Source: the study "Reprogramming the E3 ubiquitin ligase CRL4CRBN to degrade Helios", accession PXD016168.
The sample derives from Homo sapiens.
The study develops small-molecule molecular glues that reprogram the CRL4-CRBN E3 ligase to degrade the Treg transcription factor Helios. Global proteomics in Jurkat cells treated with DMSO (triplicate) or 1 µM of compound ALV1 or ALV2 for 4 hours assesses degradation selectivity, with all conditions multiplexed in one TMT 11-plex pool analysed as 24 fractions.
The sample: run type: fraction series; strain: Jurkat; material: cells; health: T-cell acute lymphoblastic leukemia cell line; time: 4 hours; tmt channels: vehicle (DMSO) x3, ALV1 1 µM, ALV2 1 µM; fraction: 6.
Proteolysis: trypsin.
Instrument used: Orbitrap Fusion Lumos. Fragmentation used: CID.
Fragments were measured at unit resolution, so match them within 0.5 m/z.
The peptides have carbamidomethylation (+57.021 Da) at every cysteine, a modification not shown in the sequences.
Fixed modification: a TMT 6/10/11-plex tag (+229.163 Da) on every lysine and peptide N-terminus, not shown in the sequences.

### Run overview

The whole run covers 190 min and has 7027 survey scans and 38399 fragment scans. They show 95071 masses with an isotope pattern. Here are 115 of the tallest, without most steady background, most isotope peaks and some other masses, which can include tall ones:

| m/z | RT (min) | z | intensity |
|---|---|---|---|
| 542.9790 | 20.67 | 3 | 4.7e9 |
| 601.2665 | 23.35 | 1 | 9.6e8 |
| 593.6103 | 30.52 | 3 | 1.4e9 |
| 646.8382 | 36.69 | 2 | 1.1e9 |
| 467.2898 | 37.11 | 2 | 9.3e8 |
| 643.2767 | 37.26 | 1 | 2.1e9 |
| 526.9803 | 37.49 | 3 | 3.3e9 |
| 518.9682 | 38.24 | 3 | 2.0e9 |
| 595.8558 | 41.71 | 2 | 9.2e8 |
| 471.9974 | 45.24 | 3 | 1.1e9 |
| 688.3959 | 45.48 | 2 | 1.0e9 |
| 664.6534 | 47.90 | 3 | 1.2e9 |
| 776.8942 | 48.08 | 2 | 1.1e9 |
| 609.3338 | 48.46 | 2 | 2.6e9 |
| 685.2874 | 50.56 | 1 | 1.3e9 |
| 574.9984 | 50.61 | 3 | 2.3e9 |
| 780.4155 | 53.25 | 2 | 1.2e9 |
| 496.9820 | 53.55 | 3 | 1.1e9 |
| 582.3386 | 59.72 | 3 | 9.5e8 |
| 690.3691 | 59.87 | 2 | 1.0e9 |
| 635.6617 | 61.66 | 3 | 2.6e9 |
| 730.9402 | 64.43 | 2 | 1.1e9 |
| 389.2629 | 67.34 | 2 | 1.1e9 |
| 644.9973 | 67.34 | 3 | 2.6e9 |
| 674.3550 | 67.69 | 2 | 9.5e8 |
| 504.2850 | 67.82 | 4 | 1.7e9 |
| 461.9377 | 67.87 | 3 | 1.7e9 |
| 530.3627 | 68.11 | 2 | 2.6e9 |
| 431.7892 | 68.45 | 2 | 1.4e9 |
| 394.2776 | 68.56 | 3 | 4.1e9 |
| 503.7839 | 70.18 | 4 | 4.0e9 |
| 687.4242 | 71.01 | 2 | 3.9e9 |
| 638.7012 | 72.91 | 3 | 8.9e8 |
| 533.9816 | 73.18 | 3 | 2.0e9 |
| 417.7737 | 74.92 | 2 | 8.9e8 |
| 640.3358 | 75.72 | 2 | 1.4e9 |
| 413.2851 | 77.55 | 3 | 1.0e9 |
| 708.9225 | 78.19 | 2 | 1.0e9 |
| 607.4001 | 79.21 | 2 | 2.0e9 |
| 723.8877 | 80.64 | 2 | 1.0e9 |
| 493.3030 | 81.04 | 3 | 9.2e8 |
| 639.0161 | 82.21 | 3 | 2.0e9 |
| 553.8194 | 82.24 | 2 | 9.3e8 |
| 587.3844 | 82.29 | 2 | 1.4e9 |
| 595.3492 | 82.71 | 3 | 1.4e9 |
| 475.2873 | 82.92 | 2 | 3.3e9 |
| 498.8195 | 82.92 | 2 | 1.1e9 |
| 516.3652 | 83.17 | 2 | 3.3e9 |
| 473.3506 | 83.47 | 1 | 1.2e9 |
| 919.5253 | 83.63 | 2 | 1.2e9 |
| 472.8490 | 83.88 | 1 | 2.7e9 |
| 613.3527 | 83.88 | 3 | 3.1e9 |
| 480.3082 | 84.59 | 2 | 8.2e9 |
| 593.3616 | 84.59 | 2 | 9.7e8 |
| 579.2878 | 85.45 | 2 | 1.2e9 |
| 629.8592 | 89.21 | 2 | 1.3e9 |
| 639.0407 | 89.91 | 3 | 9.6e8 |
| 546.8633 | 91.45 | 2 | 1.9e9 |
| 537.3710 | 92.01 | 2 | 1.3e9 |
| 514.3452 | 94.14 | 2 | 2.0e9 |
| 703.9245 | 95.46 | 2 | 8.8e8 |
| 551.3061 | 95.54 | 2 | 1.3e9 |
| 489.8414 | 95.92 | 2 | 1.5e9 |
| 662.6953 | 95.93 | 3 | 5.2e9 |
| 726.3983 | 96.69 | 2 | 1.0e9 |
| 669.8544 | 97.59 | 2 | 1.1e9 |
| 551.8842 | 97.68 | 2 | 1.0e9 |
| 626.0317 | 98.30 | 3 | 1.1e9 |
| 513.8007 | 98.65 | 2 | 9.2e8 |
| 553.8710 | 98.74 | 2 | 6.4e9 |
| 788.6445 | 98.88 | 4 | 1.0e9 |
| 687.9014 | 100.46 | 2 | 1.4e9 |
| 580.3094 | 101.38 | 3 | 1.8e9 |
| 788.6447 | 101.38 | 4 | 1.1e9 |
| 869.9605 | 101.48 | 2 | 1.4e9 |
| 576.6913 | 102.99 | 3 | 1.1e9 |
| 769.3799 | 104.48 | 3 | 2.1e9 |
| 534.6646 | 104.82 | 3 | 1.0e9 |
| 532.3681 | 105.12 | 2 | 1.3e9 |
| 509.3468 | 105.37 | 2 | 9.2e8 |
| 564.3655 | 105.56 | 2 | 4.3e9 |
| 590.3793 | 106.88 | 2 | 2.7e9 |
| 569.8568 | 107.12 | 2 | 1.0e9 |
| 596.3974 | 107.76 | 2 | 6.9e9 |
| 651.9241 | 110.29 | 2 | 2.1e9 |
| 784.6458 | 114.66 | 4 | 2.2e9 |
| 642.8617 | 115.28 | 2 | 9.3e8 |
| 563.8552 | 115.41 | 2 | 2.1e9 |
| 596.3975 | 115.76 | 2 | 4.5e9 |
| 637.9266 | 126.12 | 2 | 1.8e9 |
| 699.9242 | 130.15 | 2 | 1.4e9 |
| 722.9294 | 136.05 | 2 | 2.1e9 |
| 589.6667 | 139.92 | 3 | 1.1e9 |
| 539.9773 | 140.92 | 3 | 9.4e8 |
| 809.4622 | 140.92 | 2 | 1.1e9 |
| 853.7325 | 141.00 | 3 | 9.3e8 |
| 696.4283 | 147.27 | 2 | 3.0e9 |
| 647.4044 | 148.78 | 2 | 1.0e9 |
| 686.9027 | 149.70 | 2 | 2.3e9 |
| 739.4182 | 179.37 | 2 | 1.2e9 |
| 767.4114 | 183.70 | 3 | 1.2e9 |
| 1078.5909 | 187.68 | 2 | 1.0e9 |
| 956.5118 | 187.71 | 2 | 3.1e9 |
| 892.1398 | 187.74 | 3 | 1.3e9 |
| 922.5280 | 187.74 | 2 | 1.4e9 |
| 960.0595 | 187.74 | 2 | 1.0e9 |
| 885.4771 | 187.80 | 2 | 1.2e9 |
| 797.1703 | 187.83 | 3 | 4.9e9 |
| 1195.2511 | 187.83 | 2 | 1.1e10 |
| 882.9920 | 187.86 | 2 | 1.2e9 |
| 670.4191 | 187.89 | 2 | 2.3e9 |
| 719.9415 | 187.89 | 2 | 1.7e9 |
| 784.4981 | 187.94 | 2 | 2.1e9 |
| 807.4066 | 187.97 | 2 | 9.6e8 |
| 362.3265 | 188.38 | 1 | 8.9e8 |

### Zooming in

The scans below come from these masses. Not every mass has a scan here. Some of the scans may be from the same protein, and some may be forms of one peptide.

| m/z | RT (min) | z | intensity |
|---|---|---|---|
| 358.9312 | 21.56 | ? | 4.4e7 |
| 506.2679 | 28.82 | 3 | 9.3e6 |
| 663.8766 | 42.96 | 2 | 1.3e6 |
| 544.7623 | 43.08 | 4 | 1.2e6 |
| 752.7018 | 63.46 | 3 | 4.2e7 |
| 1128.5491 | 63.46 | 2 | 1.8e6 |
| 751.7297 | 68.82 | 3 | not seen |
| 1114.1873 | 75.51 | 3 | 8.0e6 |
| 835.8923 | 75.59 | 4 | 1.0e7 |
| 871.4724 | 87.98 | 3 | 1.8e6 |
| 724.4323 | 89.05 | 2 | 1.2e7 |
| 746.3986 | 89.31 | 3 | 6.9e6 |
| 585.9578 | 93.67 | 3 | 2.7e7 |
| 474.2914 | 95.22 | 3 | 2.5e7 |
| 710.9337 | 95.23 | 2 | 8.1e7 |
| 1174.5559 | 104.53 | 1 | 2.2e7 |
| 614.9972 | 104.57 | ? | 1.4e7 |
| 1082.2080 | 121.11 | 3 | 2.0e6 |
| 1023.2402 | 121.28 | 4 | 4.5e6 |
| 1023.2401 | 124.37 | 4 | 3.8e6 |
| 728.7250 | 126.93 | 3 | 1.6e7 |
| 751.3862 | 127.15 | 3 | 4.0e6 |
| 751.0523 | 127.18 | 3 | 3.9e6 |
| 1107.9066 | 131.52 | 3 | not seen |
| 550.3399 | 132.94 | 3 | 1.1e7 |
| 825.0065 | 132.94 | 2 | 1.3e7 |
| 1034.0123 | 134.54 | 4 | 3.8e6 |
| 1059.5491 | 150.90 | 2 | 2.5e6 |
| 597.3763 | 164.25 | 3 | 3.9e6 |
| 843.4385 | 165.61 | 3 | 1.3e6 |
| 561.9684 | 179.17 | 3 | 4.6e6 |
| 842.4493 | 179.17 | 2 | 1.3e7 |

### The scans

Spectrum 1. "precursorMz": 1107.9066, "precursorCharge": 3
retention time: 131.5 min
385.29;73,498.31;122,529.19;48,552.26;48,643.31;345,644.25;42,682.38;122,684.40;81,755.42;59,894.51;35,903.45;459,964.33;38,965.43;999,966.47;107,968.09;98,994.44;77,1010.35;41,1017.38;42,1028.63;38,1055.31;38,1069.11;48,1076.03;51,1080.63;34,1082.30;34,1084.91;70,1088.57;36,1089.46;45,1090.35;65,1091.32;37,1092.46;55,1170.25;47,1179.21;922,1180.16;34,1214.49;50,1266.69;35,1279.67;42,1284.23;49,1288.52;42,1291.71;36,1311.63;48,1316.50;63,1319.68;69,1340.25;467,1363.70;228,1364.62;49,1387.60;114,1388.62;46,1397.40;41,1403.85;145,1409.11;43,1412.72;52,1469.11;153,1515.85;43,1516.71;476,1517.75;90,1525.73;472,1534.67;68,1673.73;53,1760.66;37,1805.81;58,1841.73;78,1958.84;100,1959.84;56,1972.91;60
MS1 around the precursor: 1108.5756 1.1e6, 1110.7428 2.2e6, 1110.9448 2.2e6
Ion assignments: 385.29: y3 +LPR, 498.31: y4 +L, 684.40: y6 +SV, 755.42: y7 +A, 1266.69: y12, 1363.70: y13 +P, 682.38: y13²⁺, 1534.67: y15 +GN, 1805.81: y18 +PSS, 903.45: y18²⁺, 968.09: y19²⁺ +E, 1017.38: y20²⁺ +V, 1179.21: y23²⁺ +PPE, 1214.49: y24²⁺ +A, 1291.71: y26²⁺ +PG, 1340.25: y27²⁺ +P, 1397.40: y28²⁺ +N, 529.19: b4, 643.31: b5 +N, 965.43: b9, 1288.52: b12 +PPE, 1387.60: b13 +V, 1516.71: b14 +E, 1958.84: b19, 1028.63: b20²⁺ +P, 1284.23: b25²⁺, 1319.68: b26²⁺ +A, 1412.72: b28²⁺ +SV, 1469.11: b29²⁺ +L, 1525.73: b30²⁺ +L, 1403.85: b28-H2O²⁺, 644.25: b5+i, 966.47: b9+i, 1364.62: y13+i, 1388.62: b13+i, 1959.84: b19+i
Suggested sequence: GNGANPPGAPPEVEPSSGNPSPQQAASVLLPR [high]

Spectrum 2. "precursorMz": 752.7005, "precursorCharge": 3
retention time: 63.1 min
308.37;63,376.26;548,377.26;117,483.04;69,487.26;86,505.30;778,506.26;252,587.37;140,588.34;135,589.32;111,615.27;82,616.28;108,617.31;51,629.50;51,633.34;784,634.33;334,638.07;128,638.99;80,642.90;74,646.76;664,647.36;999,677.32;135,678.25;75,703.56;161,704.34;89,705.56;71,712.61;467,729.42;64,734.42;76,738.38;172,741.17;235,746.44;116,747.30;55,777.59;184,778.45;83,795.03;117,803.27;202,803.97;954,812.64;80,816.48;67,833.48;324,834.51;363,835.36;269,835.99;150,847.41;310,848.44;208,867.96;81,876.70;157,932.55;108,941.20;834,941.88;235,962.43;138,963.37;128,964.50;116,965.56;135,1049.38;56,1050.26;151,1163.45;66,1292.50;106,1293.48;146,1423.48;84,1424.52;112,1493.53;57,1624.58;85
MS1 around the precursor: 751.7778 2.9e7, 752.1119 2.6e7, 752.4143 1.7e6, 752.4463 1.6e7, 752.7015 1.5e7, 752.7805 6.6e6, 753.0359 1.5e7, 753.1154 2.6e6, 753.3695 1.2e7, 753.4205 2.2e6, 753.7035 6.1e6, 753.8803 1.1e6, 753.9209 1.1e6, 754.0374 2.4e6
Ion assignments: 376.26: y1 +K, 505.30: y2 +E, 633.34: y3 +Q, 746.44: y4 +L, 833.48: y5 +S, 964.50: y6 +M, 483.04: y6²⁺, 677.32: b4, 734.42: b5 +G, 847.41: b6 +L, 962.43: b7 +D, 1049.38: b8 +S, 1163.45: b9 +N, 1292.50: b10 +E, 646.76: b10²⁺, 1423.48: b11 +M, 712.61: b11²⁺, 812.64: b13²⁺ +SL, 876.70: b14²⁺ +Q, 941.20: b15²⁺ +E, 487.26: y2-H2O, 615.27: y3-H2O, 616.28: y3-NH3, 729.42: y4-NH3, 816.48: y5-NH3, 703.56: b11-H2O²⁺, 1493.53: b12-NH3, 803.27: b13-H2O²⁺, 377.26: y1+i, 506.26: y2+i, 617.31: y3-NH3+i, 634.33: y3+i, 678.25: b4+i, 747.30: y4+i, 848.44: b6+i
Suggested sequence: ECSAGLDSNEMSLQEK [high]

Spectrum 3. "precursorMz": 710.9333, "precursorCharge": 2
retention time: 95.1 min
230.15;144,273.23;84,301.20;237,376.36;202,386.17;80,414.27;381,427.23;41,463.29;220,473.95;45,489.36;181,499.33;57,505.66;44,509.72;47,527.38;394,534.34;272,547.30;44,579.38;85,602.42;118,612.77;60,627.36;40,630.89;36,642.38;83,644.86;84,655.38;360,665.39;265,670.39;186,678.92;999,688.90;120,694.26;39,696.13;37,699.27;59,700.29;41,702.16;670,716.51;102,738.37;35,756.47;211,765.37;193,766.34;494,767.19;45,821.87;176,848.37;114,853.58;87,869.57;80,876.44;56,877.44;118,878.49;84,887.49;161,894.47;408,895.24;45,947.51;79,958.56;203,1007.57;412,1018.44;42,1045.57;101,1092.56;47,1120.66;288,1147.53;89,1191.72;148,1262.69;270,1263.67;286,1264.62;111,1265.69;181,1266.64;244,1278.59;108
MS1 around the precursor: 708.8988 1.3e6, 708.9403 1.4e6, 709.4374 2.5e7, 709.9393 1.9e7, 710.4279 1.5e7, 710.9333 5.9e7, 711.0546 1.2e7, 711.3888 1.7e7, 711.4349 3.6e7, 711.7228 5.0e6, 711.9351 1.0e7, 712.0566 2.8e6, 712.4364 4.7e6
Ion assignments: 376.36: y1 +K, 463.29: y2 +S, 534.34: y3 +A, 665.39: y4 +M, 766.34: y5 +T, 894.47: y6 +Q, 1007.57: y7 +L, 1120.66: y8 +L, 301.20: b1 +A, 414.27: b2 +L, 527.38: b3 +L, 655.38: b4 +Q, 756.47: b5 +T, 887.49: b6 +M, 958.56: b7 +A, 1045.57: b8 +S, 876.44: y6-H2O, 877.44: y6-NH3, 738.37: b5-H2O, 869.57: b6-H2O, 273.23: a1, 386.17: a2, 499.33: a3, 627.36: a4, 702.16: prec-H2O²⁺, 767.19: y5+i, 878.49: y6-NH3+i
Suggested sequence: ALLQTMASK [high]

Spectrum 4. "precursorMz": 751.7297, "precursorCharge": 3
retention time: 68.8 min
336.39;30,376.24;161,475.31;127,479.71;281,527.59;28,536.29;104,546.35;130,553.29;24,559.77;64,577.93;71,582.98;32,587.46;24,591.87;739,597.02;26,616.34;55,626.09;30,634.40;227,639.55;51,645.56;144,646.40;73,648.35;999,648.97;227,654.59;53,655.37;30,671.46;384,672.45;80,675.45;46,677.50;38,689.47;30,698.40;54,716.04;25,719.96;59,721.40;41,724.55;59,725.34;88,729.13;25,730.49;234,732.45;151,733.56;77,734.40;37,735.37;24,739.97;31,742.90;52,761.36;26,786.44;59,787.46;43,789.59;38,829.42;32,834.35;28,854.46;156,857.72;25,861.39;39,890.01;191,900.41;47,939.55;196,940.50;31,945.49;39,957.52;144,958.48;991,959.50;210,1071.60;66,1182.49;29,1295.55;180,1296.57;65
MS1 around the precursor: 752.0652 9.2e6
Ion assignments: 376.24: y1 +K, 475.31: y2 +V, 546.35: y3 +A, 675.45: y4 +E, 732.45: y5 +G, 861.39: y6 +E, 958.48: y7 +P, 1071.60: y8 +L, 536.29: y8²⁺, 648.97: y10²⁺ +PQ, 677.50: y11²⁺ +G, 786.44: y13²⁺ +M(+15.99)A, 553.29: b2 +WH, 829.42: b4 +EM(+15.99), 900.41: b5 +A, 957.52: b6 +G, 1182.49: b8 +PQ, 591.87: b8²⁺, 1295.55: b9 +L, 648.35: b9²⁺, 761.36: b11²⁺ +PE, 854.46: b13²⁺ +GE, 890.01: b14²⁺ +A, 939.55: b15²⁺ +V, 479.71: y7²⁺ or b6²⁺, 733.56: y5+i, 959.50: y7+i
Suggested sequence: WHEM(+15.99)AGPQLPEGEAVK [high]

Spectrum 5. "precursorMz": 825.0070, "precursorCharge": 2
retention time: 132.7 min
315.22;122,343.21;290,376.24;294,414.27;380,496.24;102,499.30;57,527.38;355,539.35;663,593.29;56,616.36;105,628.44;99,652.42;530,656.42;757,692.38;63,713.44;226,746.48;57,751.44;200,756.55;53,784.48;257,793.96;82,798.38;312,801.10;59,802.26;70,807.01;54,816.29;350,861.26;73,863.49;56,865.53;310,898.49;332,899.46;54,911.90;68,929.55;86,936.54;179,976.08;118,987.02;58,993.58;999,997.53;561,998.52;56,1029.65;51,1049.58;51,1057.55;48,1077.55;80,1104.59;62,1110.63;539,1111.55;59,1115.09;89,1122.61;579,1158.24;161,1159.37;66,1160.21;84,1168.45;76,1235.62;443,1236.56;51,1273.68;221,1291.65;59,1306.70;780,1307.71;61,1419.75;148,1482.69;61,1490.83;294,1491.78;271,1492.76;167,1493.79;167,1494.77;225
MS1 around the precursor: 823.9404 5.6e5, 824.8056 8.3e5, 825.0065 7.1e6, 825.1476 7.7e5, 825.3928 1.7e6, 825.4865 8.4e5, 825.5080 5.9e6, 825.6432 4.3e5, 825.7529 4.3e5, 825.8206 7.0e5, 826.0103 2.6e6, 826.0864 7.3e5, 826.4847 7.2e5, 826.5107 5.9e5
Ion assignments: 376.24: y1 +K, 539.35: y2 +Y, 652.42: y3 +I, 751.44: y4 +V, 865.53: y5 +N, 936.54: y6 +A, 993.58: y7 +G, 1122.61: y8 +E, 1235.62: y9 +L, 1306.70: y10 +A, 343.21: b1 +I, 414.27: b2 +A, 527.38: b3 +L, 656.42: b4 +E, 713.44: b5 +G, 784.48: b6 +A, 898.49: b7 +N, 997.53: b8 +V, 1110.63: b9 +I, 1273.68: b10 +Y, 1104.59: y8-H2O, 315.22: a1, 499.30: a3, 628.44: a4, 756.55: a6, 816.29: prec-H2O²⁺, 899.46: b7+i, 998.52: b8+i, 1111.55: b9+i, 1236.56: y9+i, 1307.71: y10+i
Suggested sequence: IALEGANVIYK [high]

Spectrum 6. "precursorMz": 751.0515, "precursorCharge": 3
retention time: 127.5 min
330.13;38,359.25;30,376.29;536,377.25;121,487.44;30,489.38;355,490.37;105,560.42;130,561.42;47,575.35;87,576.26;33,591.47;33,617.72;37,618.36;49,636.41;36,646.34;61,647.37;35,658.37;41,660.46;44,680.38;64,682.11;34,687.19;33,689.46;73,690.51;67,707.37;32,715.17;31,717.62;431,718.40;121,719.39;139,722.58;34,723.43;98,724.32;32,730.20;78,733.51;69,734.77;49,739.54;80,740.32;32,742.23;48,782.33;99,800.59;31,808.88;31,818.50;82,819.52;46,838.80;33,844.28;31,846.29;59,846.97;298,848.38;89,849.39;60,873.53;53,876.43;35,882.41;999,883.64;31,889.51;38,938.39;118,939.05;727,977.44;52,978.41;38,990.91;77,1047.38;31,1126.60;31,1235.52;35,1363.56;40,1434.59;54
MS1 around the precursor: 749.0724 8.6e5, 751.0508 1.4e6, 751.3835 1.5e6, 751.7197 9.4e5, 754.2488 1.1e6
Ion assignments: 376.29: y1 +K, 489.38: y2 +L, 560.42: y3 +A, 689.46: y4 +E, 818.50: y5 +E, 889.51: y6 +A, 575.35: b3 +DMV, 646.34: b4 +A, 848.38: b6 +AM, 977.44: b7 +E, 717.62: b11²⁺, 782.33: b12²⁺ +E, 938.39: b15²⁺ +EAL, 800.59: y5-H2O, 377.25: y1+i, 490.37: y2+i, 561.42: y3+i, 576.26: b3+i, 819.52: y5+i, 849.39: b6+i, 978.41: b7+i
Suggested sequence: DMVAAMEQEQAEEALK [high]

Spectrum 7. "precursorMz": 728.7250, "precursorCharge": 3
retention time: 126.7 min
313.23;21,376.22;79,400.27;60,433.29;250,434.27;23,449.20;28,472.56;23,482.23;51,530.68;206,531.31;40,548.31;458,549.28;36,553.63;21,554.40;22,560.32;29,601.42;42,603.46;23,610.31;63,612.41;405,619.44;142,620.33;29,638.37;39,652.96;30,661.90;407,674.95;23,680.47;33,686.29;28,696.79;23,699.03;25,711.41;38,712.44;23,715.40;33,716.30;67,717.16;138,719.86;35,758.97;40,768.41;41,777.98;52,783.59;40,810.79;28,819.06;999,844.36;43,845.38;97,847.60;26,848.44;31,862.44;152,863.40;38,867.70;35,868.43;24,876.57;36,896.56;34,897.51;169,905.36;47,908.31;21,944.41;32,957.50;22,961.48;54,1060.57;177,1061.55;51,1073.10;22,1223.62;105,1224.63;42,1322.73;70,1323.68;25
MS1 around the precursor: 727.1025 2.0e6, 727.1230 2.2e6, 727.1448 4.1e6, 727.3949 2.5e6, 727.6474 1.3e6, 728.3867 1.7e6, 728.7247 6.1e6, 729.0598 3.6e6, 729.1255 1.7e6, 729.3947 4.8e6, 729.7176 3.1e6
Ion assignments: 376.22: y1 +K, 433.29: y2 +G, 548.31: y3 +D, 619.44: y4 +A, 862.44: y6 +EN, 961.48: y7 +V, 400.27: b2 +GL, 610.31: b4 +PL, 711.41: b5 +T, 768.41: b6 +G, 897.51: b7 +E, 1060.57: b8 +Y, 530.68: b8²⁺, 1223.62: b9 +Y, 612.41: b9²⁺, 1322.73: b10 +V, 661.90: b10²⁺, 783.59: b12²⁺ +EN, 819.06: b13²⁺ +A, 876.57: b14²⁺ +D, 601.42: y4-H2O, 715.40: y5-H2O, 845.38: y6-NH3, 434.27: y2+i, 549.28: y3+i, 620.33: y4+i, 712.44: b5+i, 863.40: y6+i, 1061.55: b8+i, 1224.63: b9+i, 1323.68: b10+i
Suggested sequence: GLPLTGEYYVENADGK [high]

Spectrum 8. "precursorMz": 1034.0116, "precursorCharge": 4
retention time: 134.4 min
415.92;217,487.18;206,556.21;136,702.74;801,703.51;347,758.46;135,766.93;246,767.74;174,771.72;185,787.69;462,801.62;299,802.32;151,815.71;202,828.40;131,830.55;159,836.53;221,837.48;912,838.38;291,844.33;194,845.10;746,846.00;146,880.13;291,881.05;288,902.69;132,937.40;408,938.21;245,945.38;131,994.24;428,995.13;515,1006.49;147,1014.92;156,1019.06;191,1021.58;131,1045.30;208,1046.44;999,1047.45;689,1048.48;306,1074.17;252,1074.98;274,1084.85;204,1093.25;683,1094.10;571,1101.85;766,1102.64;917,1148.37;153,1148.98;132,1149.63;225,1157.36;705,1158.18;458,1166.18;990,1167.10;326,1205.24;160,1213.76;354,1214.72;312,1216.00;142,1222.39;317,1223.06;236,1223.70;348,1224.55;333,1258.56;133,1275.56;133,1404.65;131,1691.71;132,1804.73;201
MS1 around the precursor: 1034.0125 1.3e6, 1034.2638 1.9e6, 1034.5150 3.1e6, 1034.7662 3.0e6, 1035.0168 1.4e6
Ion assignments: 787.69: y9²⁺, 880.13: y11²⁺ +AN, 994.24: y13²⁺ +NN, 1101.85: y15²⁺ +NT, 1222.39: y17²⁺ +LQ, 945.38: b7, 1046.44: b8 +T, 766.93: b12²⁺, 902.69: b15²⁺ +SAL, 1074.17: b18²⁺ +QNT, 1223.70: b21²⁺ +NNA, 1691.71: b29-H2O²⁺, 802.32: a6, 415.92: y3²⁺ or b6²⁺, 702.74: y7²⁺ or b11²⁺, 830.55: y3 or b6, 1047.45: b8+i
Suggested sequence: LADDADDTPMEESALQNTNNANGIWEEEPKK [fairly high]

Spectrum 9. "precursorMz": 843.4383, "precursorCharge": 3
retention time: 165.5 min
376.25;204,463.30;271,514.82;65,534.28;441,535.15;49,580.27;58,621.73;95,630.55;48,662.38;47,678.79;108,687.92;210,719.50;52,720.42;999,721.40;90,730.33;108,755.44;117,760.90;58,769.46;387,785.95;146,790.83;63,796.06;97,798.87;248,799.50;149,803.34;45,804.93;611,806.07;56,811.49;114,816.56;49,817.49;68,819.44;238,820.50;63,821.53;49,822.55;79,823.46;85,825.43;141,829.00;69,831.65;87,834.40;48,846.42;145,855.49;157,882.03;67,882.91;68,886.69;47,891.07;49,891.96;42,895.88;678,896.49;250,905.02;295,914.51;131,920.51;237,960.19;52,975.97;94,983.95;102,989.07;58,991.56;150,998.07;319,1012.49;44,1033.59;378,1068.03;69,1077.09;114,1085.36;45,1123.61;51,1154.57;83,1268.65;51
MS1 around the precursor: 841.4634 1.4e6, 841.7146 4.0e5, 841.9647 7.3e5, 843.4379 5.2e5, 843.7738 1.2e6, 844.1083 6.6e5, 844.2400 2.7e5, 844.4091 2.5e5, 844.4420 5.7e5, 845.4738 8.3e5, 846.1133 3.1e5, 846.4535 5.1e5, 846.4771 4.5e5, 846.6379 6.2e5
Ion assignments: 376.25: y1 +K, 463.30: y2 +S, 534.28: y3 +A, 720.42: y4 +W, 819.44: y5 +V, 920.51: y6 +T, 991.56: y7 +A, 1154.57: y8 +Y, 1268.65: y9 +N, 662.38: b4, 799.50: b5 +H, 914.51: b6 +N(+0.98), 514.82: b7²⁺ +N, 580.27: b8²⁺ +M, 687.92: b10²⁺ +TN, 769.46: b11²⁺ +Y, 804.93: b12²⁺ +A, 855.49: b13²⁺ +T, 905.02: b14²⁺ +V, 998.07: b15²⁺ +W, 1033.59: b16²⁺ +A, 1077.09: b17²⁺ +S, 798.87: y12-H2O²⁺, 678.79: b10-H2O²⁺, 796.06: b12-H2O²⁺, 846.42: b13-H2O²⁺, 895.88: b14-H2O²⁺, 989.07: b15-H2O²⁺, 1068.03: b17-H2O²⁺, 535.15: y3+i, 721.40: y4+i, 820.50: y5+i
Suggested sequence: LFTAHN(+0.98)NMTNYATVWASK [medium]; or LFTAHNN(+0.98)MTNYATVWASK [very low]

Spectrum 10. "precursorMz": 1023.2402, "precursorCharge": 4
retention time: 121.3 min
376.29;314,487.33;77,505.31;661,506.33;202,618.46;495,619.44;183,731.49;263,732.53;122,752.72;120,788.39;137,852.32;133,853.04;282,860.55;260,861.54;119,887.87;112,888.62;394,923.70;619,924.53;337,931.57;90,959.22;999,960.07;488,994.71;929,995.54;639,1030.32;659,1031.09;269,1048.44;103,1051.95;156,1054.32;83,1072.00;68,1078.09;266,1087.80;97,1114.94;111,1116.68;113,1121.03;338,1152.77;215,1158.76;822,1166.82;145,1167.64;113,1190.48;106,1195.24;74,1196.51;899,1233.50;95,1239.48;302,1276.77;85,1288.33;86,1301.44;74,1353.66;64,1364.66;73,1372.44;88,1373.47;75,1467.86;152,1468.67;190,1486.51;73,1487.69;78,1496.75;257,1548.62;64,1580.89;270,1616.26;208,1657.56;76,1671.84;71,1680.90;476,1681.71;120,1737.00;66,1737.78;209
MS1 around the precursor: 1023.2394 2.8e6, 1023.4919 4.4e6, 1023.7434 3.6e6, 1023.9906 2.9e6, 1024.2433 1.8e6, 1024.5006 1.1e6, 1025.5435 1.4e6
Ion assignments: 376.29: y1 +K, 505.31: y2 +E, 618.46: y3 +L, 731.49: y4 +L, 860.55: y5 +E, 931.57: y6 +A, 1051.95: y19²⁺, 752.72: b11²⁺, 788.39: b12²⁺ +A, 853.04: b13²⁺ +E, 888.62: b14²⁺ +A, 1030.32: b18²⁺, 1087.80: b19²⁺ +N, 1166.82: b21²⁺ +GT, 1195.24: b22²⁺ +G, 1288.33: b24²⁺ +GE, 1467.86: b27²⁺ +EDD, 1737.00: b33²⁺, 487.33: y2-H2O, 1078.09: y20-H2O²⁺, 959.22: y17²⁺ or b16²⁺, 506.33: y2+i, 619.44: y3+i, 732.53: y4+i, 861.54: y5+i
Suggested sequence: RPQFSPTGDCQ(+0.98)AEAAAAANGTGGEEDDGPAAELLEK [very low]; or RPQ(+0.98)FSPTGDCQAEAAAAANGTGGEEDDGPAAELLEK [very low]; or RPQFSPTGDCQAEAAAAAN(+0.98)GTGGEEDDGPAAELLEK [very low]

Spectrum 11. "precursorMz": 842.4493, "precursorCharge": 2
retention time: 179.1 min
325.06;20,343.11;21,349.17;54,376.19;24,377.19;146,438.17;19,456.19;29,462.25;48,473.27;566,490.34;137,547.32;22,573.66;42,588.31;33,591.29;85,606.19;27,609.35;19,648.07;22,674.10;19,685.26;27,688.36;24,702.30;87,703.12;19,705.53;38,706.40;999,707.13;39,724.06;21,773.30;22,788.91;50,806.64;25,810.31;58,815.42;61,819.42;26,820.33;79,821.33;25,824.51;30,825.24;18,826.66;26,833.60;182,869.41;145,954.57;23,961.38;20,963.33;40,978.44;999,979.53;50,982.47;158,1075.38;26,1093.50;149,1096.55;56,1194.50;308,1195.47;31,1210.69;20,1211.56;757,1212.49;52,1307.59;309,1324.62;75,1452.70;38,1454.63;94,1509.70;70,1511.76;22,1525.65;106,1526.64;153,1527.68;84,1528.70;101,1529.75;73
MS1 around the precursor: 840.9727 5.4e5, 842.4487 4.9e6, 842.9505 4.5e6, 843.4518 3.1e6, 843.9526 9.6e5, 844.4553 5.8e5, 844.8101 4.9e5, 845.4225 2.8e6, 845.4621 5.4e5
Ion assignments: 473.27: y4, 588.31: y5 +D, 702.30: y6 +N, 815.42: y7 +L, 978.44: y8 +Y, 1093.50: y9 +D, 547.32: y9²⁺, 1194.50: y10 +T, 1307.59: y11 +L, 377.19: b1 +F, 490.34: b2 +L, 591.29: b3 +T, 706.40: b4 +D, 869.41: b5 +Y, 982.47: b6 +L, 1096.55: b7 +N, 1211.56: b8 +D, 1324.62: b9 +L, 1452.70: b10 +Q, 1509.70: b11 +G, 343.11: y3-NH3, 456.19: y4-NH3, 685.26: y6-NH3, 961.38: y8-NH3, 1075.38: y9-H2O, 688.36: b4-H2O, 349.17: a1, 462.25: a2, 954.57: a6, 833.60: prec-H2O²⁺, 703.12: y6+i, 979.53: y8+i, 1195.47: y10+i, 1212.49: b8+i
Suggested sequence: FLTDYLNDLQGR [high]

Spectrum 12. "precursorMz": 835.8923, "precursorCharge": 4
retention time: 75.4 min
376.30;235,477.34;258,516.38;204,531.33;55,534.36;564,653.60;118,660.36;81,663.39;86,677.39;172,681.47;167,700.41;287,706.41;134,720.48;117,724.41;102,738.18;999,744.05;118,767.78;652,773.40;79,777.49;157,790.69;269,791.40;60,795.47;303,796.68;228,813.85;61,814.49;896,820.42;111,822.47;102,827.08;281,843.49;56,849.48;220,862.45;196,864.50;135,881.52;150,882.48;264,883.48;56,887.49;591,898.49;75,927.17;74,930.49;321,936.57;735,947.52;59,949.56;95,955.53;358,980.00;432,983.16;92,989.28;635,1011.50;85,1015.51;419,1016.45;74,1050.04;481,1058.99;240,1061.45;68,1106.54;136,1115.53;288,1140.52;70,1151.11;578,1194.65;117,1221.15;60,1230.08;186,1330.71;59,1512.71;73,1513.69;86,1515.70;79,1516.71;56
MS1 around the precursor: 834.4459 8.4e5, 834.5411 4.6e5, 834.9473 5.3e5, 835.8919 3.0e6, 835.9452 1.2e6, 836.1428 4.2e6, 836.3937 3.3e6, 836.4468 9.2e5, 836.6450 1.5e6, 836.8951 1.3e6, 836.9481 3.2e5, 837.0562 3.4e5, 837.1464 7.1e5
Ion assignments: 376.30: y1 +K, 477.34: y2 +T, 534.36: y3 +G, 681.47: y4 +F, 795.47: y6 +GG, 882.48: y7 +S, 989.28: y18²⁺, 660.36: y18³⁺, 930.49: b15²⁺, 980.00: b16²⁺ +V, 1058.99: b18²⁺ +AS, 1115.53: b19²⁺ +L, 1151.11: b20²⁺ +A, 1194.65: b21²⁺ +S, 1230.08: b22²⁺ +A, 1330.71: b25²⁺ +SGG, 516.38: y3-H2O, 663.39: y4-H2O, 720.48: y5-H2O, 777.49: y6-H2O, 864.50: y7-H2O, 1050.04: b18-H2O²⁺, 1106.54: b19-H2O²⁺, 1221.15: b22-H2O²⁺, 1015.51: b17²⁺ or b8-H2O, 883.48: y7+i
Suggested sequence: DSQDASAEQSDHDDEVASLASASGGFGTK [high]

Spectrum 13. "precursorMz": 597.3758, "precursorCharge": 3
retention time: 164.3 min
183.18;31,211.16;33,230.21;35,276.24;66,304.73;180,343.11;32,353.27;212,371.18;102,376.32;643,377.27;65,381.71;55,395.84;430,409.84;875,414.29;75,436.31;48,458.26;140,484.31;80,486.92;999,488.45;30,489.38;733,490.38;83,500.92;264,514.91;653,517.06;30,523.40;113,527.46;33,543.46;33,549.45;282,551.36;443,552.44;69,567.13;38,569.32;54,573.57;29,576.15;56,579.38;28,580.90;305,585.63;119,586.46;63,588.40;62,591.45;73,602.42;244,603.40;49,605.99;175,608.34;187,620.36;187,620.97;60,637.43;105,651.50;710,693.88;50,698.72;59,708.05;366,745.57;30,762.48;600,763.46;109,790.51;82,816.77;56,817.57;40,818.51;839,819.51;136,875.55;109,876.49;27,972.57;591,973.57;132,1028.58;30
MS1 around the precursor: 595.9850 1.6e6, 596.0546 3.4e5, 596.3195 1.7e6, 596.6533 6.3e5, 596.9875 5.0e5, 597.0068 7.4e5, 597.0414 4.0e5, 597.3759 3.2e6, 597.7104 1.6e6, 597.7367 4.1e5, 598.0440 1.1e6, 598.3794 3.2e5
Ion assignments: 376.32: y1 +K, 489.38: y2 +L, 602.42: y3 +L, 762.48: y4 +C, 381.71: y4²⁺, 875.55: y5 +L, 972.57: y6 +P, 486.92: y6²⁺, 543.46: y7²⁺ +L, 620.36: y9²⁺ +GP, 414.29: b2 +AL, 551.36: b3 +H, 276.24: b3²⁺, 608.34: b4 +G, 304.73: b4²⁺, 353.27: b5²⁺ +P, 818.51: b6 +L, 409.84: b6²⁺, 458.26: b7²⁺ +P, 1028.58: b8 +L, 514.91: b8²⁺, 651.50: b10²⁺ +CL, 708.05: b11²⁺ +L, 523.40: a3, 377.27: y1+i, 490.38: y2+i, 552.44: b3+i, 603.40: y3+i, 763.46: y4+i, 819.51: b6+i, 876.49: y5+i, 973.57: y6+i
Suggested sequence: ALHGPLPLCLLK [high]

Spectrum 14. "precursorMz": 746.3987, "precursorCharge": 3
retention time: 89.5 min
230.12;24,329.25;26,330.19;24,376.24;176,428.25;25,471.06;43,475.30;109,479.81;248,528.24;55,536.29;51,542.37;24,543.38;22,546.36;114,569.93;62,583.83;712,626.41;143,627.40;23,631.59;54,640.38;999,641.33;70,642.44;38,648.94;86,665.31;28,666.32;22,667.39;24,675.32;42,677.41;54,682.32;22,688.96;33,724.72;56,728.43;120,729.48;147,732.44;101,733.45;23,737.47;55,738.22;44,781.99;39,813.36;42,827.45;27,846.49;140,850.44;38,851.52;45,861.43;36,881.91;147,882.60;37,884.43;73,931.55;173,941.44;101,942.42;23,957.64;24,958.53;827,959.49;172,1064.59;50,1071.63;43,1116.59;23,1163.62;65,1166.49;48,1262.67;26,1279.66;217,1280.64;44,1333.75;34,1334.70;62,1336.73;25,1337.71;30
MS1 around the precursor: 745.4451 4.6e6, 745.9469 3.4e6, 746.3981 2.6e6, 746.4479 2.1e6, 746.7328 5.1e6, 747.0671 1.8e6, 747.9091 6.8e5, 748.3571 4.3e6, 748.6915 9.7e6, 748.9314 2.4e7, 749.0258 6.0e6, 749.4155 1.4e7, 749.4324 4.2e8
Relative to scan 4, the neutral mass is about 15.99 Da lighter. The peaks in common include that scan's y3, y4, y5, y6, y7, y8, y10²⁺ and y11²⁺. Shifted by that mass, divided by the ion's charge: scan 4's b4 to 813.36, b5 to 884.43, b6 to 941.44, b8 to 1166.49, b8²⁺ to 583.83.
Ion assignments: 376.24: y1 +K, 475.30: y2 +V, 546.36: y3 +A, 675.32: y4 +E, 732.44: y5 +G, 861.43: y6 +E, 958.53: y7 +P, 479.81: y7²⁺, 1071.63: y8 +L, 648.94: y10²⁺ +PQ, 677.41: y11²⁺ +G, 682.32: b3 +WHE, 813.36: b4 +M, 884.43: b5 +A, 941.44: b6 +G, 1166.49: b8 +PQ, 583.83: b8²⁺, 1279.66: b9 +L, 640.38: b9²⁺, 688.96: b10²⁺ +P, 781.99: b12²⁺ +EG, 846.49: b13²⁺ +E, 881.91: b14²⁺ +A, 931.55: b15²⁺ +V, 1336.73: y11-NH3, 733.45: y5+i, 942.42: b6+i, 959.49: y7+i, 1280.64: b9+i
Suggested sequence: WHEMAGPQLPEGEAVK [high]

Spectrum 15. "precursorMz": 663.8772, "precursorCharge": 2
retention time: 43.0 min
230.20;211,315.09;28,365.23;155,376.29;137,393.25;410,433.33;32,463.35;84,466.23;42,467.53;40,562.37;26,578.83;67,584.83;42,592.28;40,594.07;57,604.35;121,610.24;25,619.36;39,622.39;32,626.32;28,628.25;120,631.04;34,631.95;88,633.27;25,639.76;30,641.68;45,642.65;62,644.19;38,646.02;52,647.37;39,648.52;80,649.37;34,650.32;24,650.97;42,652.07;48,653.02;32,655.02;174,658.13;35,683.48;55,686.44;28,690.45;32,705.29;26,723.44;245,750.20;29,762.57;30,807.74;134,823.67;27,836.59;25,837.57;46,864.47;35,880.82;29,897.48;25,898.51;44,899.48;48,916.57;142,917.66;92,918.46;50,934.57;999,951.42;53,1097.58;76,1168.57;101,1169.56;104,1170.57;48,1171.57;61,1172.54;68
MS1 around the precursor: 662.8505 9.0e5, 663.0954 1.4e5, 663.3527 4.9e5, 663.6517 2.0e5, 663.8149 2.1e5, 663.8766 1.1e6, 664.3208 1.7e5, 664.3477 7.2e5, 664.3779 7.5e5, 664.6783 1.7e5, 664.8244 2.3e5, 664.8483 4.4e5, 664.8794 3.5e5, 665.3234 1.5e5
Ion assignments: 376.29: y1 +K, 463.35: y2 +S, 626.32: y3 +Y, 723.44: y4 +P, 837.57: y5 +N, 934.57: y6 +P, 393.25: b1 +Y, 604.35: b3 +PN, 864.47: b5 +PY, 951.42: b6 +S, 916.57: y6-H2O, 683.48: b4-H2O, 365.23: a1, 655.02: prec-H2O²⁺, 917.66: y6-H2O+i
Suggested sequence: YPNPYSK [high]

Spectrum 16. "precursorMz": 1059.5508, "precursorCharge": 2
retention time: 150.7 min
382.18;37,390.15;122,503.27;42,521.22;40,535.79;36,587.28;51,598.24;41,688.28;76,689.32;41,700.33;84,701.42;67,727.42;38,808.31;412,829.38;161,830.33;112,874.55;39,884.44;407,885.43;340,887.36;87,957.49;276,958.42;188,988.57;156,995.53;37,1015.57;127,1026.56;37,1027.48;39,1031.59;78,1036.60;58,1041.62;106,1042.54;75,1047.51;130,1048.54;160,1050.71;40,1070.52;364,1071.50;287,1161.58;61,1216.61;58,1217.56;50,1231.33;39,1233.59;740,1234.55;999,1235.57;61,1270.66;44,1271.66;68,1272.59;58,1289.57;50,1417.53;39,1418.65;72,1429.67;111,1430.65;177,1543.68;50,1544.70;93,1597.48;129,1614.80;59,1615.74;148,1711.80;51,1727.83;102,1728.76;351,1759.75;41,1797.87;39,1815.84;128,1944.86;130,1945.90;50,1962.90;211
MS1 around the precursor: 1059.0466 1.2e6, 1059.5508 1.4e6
Ion assignments: none made
Suggested sequence: no reliable match

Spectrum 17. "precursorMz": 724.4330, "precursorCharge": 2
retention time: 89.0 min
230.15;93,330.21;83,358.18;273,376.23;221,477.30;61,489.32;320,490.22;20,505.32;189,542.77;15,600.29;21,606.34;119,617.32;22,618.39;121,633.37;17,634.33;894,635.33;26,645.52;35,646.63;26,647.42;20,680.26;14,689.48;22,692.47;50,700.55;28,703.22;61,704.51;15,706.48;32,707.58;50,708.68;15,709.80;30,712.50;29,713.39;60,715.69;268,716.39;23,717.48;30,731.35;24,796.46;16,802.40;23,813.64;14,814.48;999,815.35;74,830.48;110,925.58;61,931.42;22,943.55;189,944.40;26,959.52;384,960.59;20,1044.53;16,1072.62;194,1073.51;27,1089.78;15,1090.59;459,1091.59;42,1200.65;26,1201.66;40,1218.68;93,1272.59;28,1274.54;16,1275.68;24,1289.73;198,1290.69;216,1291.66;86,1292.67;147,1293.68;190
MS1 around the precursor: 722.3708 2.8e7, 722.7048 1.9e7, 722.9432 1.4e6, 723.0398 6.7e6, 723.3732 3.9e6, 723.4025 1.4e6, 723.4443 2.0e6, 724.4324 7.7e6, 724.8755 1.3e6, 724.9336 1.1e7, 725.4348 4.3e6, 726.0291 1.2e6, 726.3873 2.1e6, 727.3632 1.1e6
Ion assignments: 376.23: y1 +K, 489.32: y2 +I, 618.39: y3 +E, 717.48: y4 +V, 814.48: y5 +P, 943.55: y6 +E, 1090.59: y7 +F, 358.18: b1 +Q, 505.32: b2 +F, 634.33: b3 +E, 731.35: b4 +P, 830.48: b5 +V, 959.52: b6 +E, 1072.62: b7 +I, 600.29: y3-H2O, 796.46: y5-H2O, 925.58: y6-H2O, 617.32: b3-NH3, 713.39: b4-H2O, 330.21: a1, 477.30: a2, 606.34: a3, 802.40: a5, 931.42: a6, 715.69: prec-H2O²⁺, 490.22: y2+i, 635.33: b3+i, 815.35: y5+i, 944.40: y6+i, 960.59: b6+i, 1091.59: y7+i
Suggested sequence: QFEPVEIK [high]

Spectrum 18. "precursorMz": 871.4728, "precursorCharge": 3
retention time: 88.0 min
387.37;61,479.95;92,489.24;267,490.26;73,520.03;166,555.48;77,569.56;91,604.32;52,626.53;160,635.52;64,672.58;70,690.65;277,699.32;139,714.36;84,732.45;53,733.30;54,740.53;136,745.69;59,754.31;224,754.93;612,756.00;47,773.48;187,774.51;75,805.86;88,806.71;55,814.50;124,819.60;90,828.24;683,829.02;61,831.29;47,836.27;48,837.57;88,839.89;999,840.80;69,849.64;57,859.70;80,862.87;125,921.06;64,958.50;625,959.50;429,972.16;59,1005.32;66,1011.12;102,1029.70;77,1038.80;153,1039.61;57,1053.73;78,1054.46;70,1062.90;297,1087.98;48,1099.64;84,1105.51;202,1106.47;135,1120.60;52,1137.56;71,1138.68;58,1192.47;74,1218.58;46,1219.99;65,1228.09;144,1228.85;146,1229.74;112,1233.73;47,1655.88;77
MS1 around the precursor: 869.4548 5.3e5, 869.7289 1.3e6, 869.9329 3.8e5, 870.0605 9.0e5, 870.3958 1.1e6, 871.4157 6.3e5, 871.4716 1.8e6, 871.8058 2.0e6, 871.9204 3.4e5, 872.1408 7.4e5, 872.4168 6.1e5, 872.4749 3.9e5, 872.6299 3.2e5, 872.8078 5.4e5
Ion assignments: 489.24: y5, 604.32: y6 +D, 733.30: y7 +E, 958.50: y9 +PQ, 479.95: y9²⁺, 1105.51: y10 +F, 773.48: b2 +WK, 387.37: b2²⁺, 520.03: b5²⁺ +PPA, 1137.56: b6 +V, 569.56: b6²⁺, 626.53: b7²⁺ +N, 690.65: b8²⁺ +Q, 754.93: b9²⁺ +Q, 828.24: b10²⁺ +F, 1005.32: b13²⁺ +PQE, 1062.90: b14²⁺ +D, 814.50: y15-H2O²⁺, 862.87: y16-H2O²⁺, 1120.60: b6-NH3, 1053.73: b14-H2O²⁺, 490.26: y5+i, 774.51: b2+i, 959.50: y9+i, 1106.47: y10+i, 1138.68: b6+i
Suggested sequence: WKPPAVNQQFPQEDAGSVR [high]

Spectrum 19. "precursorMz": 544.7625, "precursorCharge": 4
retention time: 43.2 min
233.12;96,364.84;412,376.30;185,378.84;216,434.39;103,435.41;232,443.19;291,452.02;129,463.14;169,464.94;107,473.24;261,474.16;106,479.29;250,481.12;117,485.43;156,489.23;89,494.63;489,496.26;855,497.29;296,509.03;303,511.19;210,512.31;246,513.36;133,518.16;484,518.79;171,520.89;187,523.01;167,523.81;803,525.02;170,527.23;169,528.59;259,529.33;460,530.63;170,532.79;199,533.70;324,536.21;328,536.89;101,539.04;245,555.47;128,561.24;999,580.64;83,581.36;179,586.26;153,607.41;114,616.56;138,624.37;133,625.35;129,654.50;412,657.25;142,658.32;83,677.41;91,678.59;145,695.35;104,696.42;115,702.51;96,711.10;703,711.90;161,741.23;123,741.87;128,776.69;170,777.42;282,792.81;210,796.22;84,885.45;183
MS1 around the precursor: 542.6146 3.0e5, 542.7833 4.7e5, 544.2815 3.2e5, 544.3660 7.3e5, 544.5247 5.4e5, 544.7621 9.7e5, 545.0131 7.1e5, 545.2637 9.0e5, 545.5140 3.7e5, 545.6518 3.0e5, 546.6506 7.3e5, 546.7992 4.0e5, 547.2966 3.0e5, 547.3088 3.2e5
Ion assignments: 586.26: y4, 657.25: y5 +A, 654.50: y10²⁺, 711.10: y11²⁺ +L, 561.24: y13³⁺ +PY, 496.26: b2 +EH, 378.84: b4²⁺ +PY, 435.41: b5²⁺ +L, 509.03: b6²⁺ +F, 616.56: b8²⁺ +SQ, 696.42: b9²⁺ +C, 796.22: b11²⁺ +QA, 473.24: y3 or y7²⁺, 497.29: b2+i
Suggested sequence: EHPYLFSQCQAIHCR(+0.98) [medium]; or EHPYLFSQCQ(+0.98)AIHCR [very low]

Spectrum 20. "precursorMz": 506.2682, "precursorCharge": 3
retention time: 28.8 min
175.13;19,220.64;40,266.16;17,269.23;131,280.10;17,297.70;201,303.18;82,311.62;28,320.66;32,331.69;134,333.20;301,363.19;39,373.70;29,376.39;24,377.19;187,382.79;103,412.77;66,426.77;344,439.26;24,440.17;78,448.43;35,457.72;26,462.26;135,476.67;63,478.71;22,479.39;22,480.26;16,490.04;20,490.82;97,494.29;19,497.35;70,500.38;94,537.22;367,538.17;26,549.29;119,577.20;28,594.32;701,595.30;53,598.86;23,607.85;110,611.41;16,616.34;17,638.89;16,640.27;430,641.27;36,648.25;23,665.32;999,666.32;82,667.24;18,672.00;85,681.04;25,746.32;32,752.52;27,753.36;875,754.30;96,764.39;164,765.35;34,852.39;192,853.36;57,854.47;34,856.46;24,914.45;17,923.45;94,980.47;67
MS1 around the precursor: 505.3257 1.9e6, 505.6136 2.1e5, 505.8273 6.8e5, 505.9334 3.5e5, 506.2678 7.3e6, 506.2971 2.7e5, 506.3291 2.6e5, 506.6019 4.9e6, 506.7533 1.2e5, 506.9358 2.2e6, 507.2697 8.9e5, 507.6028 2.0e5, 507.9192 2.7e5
Ion assignments: 175.13: y1 +R, 303.18: y2 +Q, 440.17: y3 +H, 220.64: y3²⁺, 537.22: y4 +P, 269.23: y4²⁺, 594.32: y5 +G, 297.70: y5²⁺, 665.32: y6 +A, 333.20: y6²⁺, 764.39: y7 +V, 382.79: y7²⁺, 439.26: y8²⁺ +L, 640.27: b3 +YSC, 753.36: b4 +L, 377.19: b4²⁺, 852.39: b5 +V, 426.77: b5²⁺, 923.45: b6 +A, 980.47: b7 +G, 490.82: b7²⁺, 607.85: b9²⁺ +PH, 672.00: b10²⁺ +Q, 648.25: y6-NH3, 598.86: b9-H2O²⁺, 462.26: b2-H2O or b6²⁺, 500.38: prec-H2O³⁺, 538.17: y4+i, 595.30: y5+i, 641.27: b3+i, 666.32: y6+i, 754.30: b4+i, 765.35: y7+i, 853.36: b5+i
Suggested sequence: YSCLVAGPHQR [high]

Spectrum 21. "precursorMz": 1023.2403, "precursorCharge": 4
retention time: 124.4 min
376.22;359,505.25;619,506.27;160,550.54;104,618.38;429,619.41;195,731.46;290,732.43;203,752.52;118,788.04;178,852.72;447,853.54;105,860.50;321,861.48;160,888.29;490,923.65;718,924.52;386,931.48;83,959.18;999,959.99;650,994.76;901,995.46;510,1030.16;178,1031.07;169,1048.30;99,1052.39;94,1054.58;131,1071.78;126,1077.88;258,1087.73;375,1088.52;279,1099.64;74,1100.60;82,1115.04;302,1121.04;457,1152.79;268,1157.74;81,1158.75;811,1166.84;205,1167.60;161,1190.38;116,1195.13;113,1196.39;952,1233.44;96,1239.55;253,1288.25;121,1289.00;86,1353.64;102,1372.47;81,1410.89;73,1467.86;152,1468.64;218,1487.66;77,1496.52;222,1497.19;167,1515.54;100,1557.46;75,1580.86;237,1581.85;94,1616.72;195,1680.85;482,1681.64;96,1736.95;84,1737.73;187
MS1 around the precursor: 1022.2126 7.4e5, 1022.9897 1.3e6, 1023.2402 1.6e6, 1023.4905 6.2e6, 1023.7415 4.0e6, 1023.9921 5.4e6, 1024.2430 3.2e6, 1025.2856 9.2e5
Ion assignments: 376.22: y1 +K, 505.25: y2 +E, 618.38: y3 +L, 731.46: y4 +L, 860.50: y5 +E, 931.48: y6 +A, 1099.64: y8 +PA, 1052.39: y19²⁺, 1158.75: y22²⁺ +AAA, 1100.60: b8, 752.52: b11²⁺ +DCQ, 788.04: b12²⁺ +A, 852.72: b13²⁺ +E, 888.29: b14²⁺ +A, 923.65: b15²⁺ +A, 994.76: b17²⁺ +AA, 1030.16: b18²⁺ +A, 1166.84: b21²⁺ +N(+0.98)GT, 1195.13: b22²⁺ +G, 1288.25: b24²⁺ +GE, 1467.86: b27²⁺ +EDD, 1496.52: b28²⁺ +G, 1736.95: b33²⁺, 1157.74: b21-H2O²⁺, 550.54: y8²⁺ or b8²⁺, 959.18: b16²⁺ or y17²⁺, 1087.73: y20²⁺ or b19²⁺, 506.27: y2+i, 619.41: y3+i, 861.48: y5+i
Suggested sequence: RPQFSPTGDCQAEAAAAAN(+0.98)GTGGEEDDGPAAELLEK [low]; or RPQFSPTGDCQ(+0.98)AEAAAAANGTGGEEDDGPAAELLEK [very low]; or RPQ(+0.98)FSPTGDCQAEAAAAANGTGGEEDDGPAAELLEK [very low]

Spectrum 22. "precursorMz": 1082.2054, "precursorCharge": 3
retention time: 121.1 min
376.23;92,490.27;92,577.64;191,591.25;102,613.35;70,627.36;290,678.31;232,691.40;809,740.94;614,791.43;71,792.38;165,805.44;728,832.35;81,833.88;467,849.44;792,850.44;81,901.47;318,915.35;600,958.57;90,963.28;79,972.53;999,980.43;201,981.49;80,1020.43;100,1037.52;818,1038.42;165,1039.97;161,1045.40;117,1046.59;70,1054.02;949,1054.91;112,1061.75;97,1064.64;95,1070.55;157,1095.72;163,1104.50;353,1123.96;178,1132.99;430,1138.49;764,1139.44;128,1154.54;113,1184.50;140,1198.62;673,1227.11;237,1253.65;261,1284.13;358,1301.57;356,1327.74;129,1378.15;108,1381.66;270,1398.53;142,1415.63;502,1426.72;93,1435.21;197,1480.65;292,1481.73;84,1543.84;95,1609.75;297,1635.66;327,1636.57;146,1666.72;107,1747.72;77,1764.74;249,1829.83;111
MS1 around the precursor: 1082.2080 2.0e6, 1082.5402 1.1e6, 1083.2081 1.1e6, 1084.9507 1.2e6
Ion assignments: 376.23: y1 +K, 490.27: y2 +N, 591.25: y3 +T, 678.31: y4 +S, 792.38: y5 +N, 849.44: y6 +G, 980.43: y7 +M, 1037.52: y8 +G, 1138.49: y9 +T, 1301.57: y10 +Y, 1415.63: y11 +N, 1635.66: y13 +GY, 1764.74: y14 +E, 1154.54: b5, 577.64: b5²⁺, 1253.65: b6 +V, 627.36: b6²⁺, 1381.66: b7 +Q, 691.40: b7²⁺, 1480.65: b8 +V, 740.94: b8²⁺, 1609.75: b9 +E, 805.44: b9²⁺, 1666.72: b10 +G, 833.88: b10²⁺, 1829.83: b11 +Y, 915.35: b11²⁺, 972.53: b12²⁺ +N, 1054.02: b13²⁺ +Y, 1104.50: b14²⁺ +T, 1132.99: b15²⁺ +G, 1198.62: b16²⁺ +M, 1227.11: b17²⁺ +G, 1284.13: b18²⁺ +N, 1327.74: b19²⁺ +S, 1378.15: b20²⁺ +T, 1435.21: b21²⁺ +N, 832.35: y6-NH3, 1020.43: y8-NH3, 1747.72: y14-NH3, 1095.72: b14-H2O²⁺, 1123.96: b15-H2O²⁺, 850.44: y6+i, 981.49: y7+i, 1038.42: y8+i, 1139.44: y9+i, 1481.73: b8+i, 1636.57: y13+i
Suggested sequence: KFMCEVQVEGYNYTGMGNSTNK [high]

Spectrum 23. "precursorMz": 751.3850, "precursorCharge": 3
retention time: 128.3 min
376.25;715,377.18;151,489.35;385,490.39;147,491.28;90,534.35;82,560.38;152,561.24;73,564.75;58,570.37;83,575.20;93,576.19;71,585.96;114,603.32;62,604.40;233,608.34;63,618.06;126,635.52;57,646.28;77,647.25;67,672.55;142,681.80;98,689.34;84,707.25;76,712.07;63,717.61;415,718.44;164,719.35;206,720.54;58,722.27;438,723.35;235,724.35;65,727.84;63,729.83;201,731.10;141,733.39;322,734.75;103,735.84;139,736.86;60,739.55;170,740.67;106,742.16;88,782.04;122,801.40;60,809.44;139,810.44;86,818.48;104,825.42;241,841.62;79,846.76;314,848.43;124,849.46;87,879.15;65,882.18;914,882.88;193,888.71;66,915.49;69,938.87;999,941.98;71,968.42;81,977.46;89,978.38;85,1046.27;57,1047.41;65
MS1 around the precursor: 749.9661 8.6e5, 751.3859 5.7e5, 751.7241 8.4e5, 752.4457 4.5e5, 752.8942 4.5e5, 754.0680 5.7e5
Ion assignments: 376.25: y1 +K, 489.35: y2 +L, 560.38: y3 +A, 818.48: y5 +EE, 888.71: y14²⁺, 575.20: b3 +DMV, 646.28: b4 +A, 848.43: b6 +AM, 977.46: b7 +E, 618.06: b9²⁺ +QE, 681.80: b10²⁺ +Q, 717.61: b11²⁺ +A, 782.04: b12²⁺ +E, 846.76: b13²⁺ +E, 882.18: b14²⁺ +A, 938.87: b15²⁺ +L, 801.40: y5-NH3, 564.75: y8-H2O²⁺, 689.34: y4 or a5, 377.18: y1+i, 490.39: y2+i, 561.24: y3+i, 849.46: b6+i
Suggested sequence: DMVAAMEQEQAEEALK selected as M+1 [high]

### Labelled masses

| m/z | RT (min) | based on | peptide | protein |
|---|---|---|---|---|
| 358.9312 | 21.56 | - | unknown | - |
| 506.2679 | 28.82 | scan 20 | YSCLVAGPHQR | POLR1F |
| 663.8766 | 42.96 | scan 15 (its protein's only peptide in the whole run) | YPNPYSK | PRELID1 (rests on one peptide) |
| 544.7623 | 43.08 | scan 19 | EHPYLFSQCQAIHCR(+0.98) (site uncertain) | LTA4H |
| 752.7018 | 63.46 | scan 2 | ECSAGLDSNEMSLQEK | HEATR3 |
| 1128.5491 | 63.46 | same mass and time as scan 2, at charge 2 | ECSAGLDSNEMSLQEK | HEATR3 |
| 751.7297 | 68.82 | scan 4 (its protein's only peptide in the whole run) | WHEM(+15.99)AGPQLPEGEAVK | MIER2 (rests on one peptide) |
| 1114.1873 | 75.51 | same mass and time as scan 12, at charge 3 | DSQDASAEQSDHDDEVASLASASGGFGTK | EDC4 |
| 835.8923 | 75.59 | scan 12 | DSQDASAEQSDHDDEVASLASASGGFGTK | EDC4 |
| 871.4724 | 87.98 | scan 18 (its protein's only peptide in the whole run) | WKPPAVNQQFPQEDAGSVR | TTLL4 (rests on one peptide) |
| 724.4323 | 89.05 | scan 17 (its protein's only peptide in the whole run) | QFEPVEIK | SPTY2D1 (rests on one peptide) |
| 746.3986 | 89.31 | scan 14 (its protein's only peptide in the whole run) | WHEMAGPQLPEGEAVK | MIER2 (rests on one peptide) |
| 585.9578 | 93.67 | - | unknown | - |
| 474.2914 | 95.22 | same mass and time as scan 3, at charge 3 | ALLQTMASK | HEATR3 |
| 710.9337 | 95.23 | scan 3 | ALLQTMASK | HEATR3 |
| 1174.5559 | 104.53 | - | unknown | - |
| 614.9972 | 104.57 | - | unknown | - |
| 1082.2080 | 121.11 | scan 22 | KFMCEVQVEGYNYTGMGNSTNK | DHX9 |
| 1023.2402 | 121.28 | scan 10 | RPQFSPTGDCQ(+0.98)AEAAAAANGTGGEEDDGPAAELLEK (only a guess) | HEATR3, if the peptide is right |
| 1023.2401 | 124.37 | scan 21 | RPQFSPTGDCQAEAAAAAN(+0.98)GTGGEEDDGPAAELLEK (only a guess) | HEATR3, if the peptide is right |
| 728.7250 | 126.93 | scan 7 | GLPLTGEYYVENADGK | BCOR |
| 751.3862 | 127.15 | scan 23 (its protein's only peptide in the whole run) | DMVAAMEQEQAEEALK selected as M+1 | SECISBP2L (rests on one peptide) |
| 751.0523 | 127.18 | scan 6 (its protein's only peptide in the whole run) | DMVAAMEQEQAEEALK | SECISBP2L (rests on one peptide) |
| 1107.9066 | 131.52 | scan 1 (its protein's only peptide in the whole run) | GNGANPPGAPPEVEPSSGNPSPQQAASVLLPR | MAPKBP1 (rests on one peptide) |
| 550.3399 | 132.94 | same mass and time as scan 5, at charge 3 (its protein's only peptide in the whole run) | IALEGANVIYK | TBPL1 (rests on one peptide) |
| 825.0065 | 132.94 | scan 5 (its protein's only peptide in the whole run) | IALEGANVIYK | TBPL1 (rests on one peptide) |
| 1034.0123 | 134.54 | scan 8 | LADDADDTPMEESALQNTNNANGIWEEEPKK | POLR1F |
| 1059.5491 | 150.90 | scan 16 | unknown | - |
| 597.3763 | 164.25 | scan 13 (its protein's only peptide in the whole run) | ALHGPLPLCLLK | MACIR (rests on one peptide) |
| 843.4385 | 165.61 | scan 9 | LFTAHN(+0.98)NMTNYATVWASK (site uncertain) | DHX9 |
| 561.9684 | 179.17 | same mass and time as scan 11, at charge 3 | FLTDYLNDLQGR | BCOR |
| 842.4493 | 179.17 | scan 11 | FLTDYLNDLQGR | BCOR |

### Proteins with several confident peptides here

- Scans 2 and 3: 2 peptides of HEAT repeat-containing protein 3 (HEATR3, Q7Z4Q2). These scans cover residues 133-148 and 521-529 of its 680 residues. Scans 10 and 21 may belong here too.
- Scans 7 and 11: 2 peptides of BCL-6 corepressor (BCOR, Q6W2J9). These scans cover residues 1376-1391 and 1578-1589 of its 1755 residues.
- Scans 8 and 20: 2 peptides of DNA-directed RNA polymerase I subunit RPA43 (POLR1F, Q3B726). These scans cover residues 45-55 and 247-277 of its 338 residues.
- Scans 9 and 22: 2 peptides of ATP-dependent RNA helicase A (DHX9, Q08211). These scans cover residues 33-54 and 738-755 of its 1270 residues.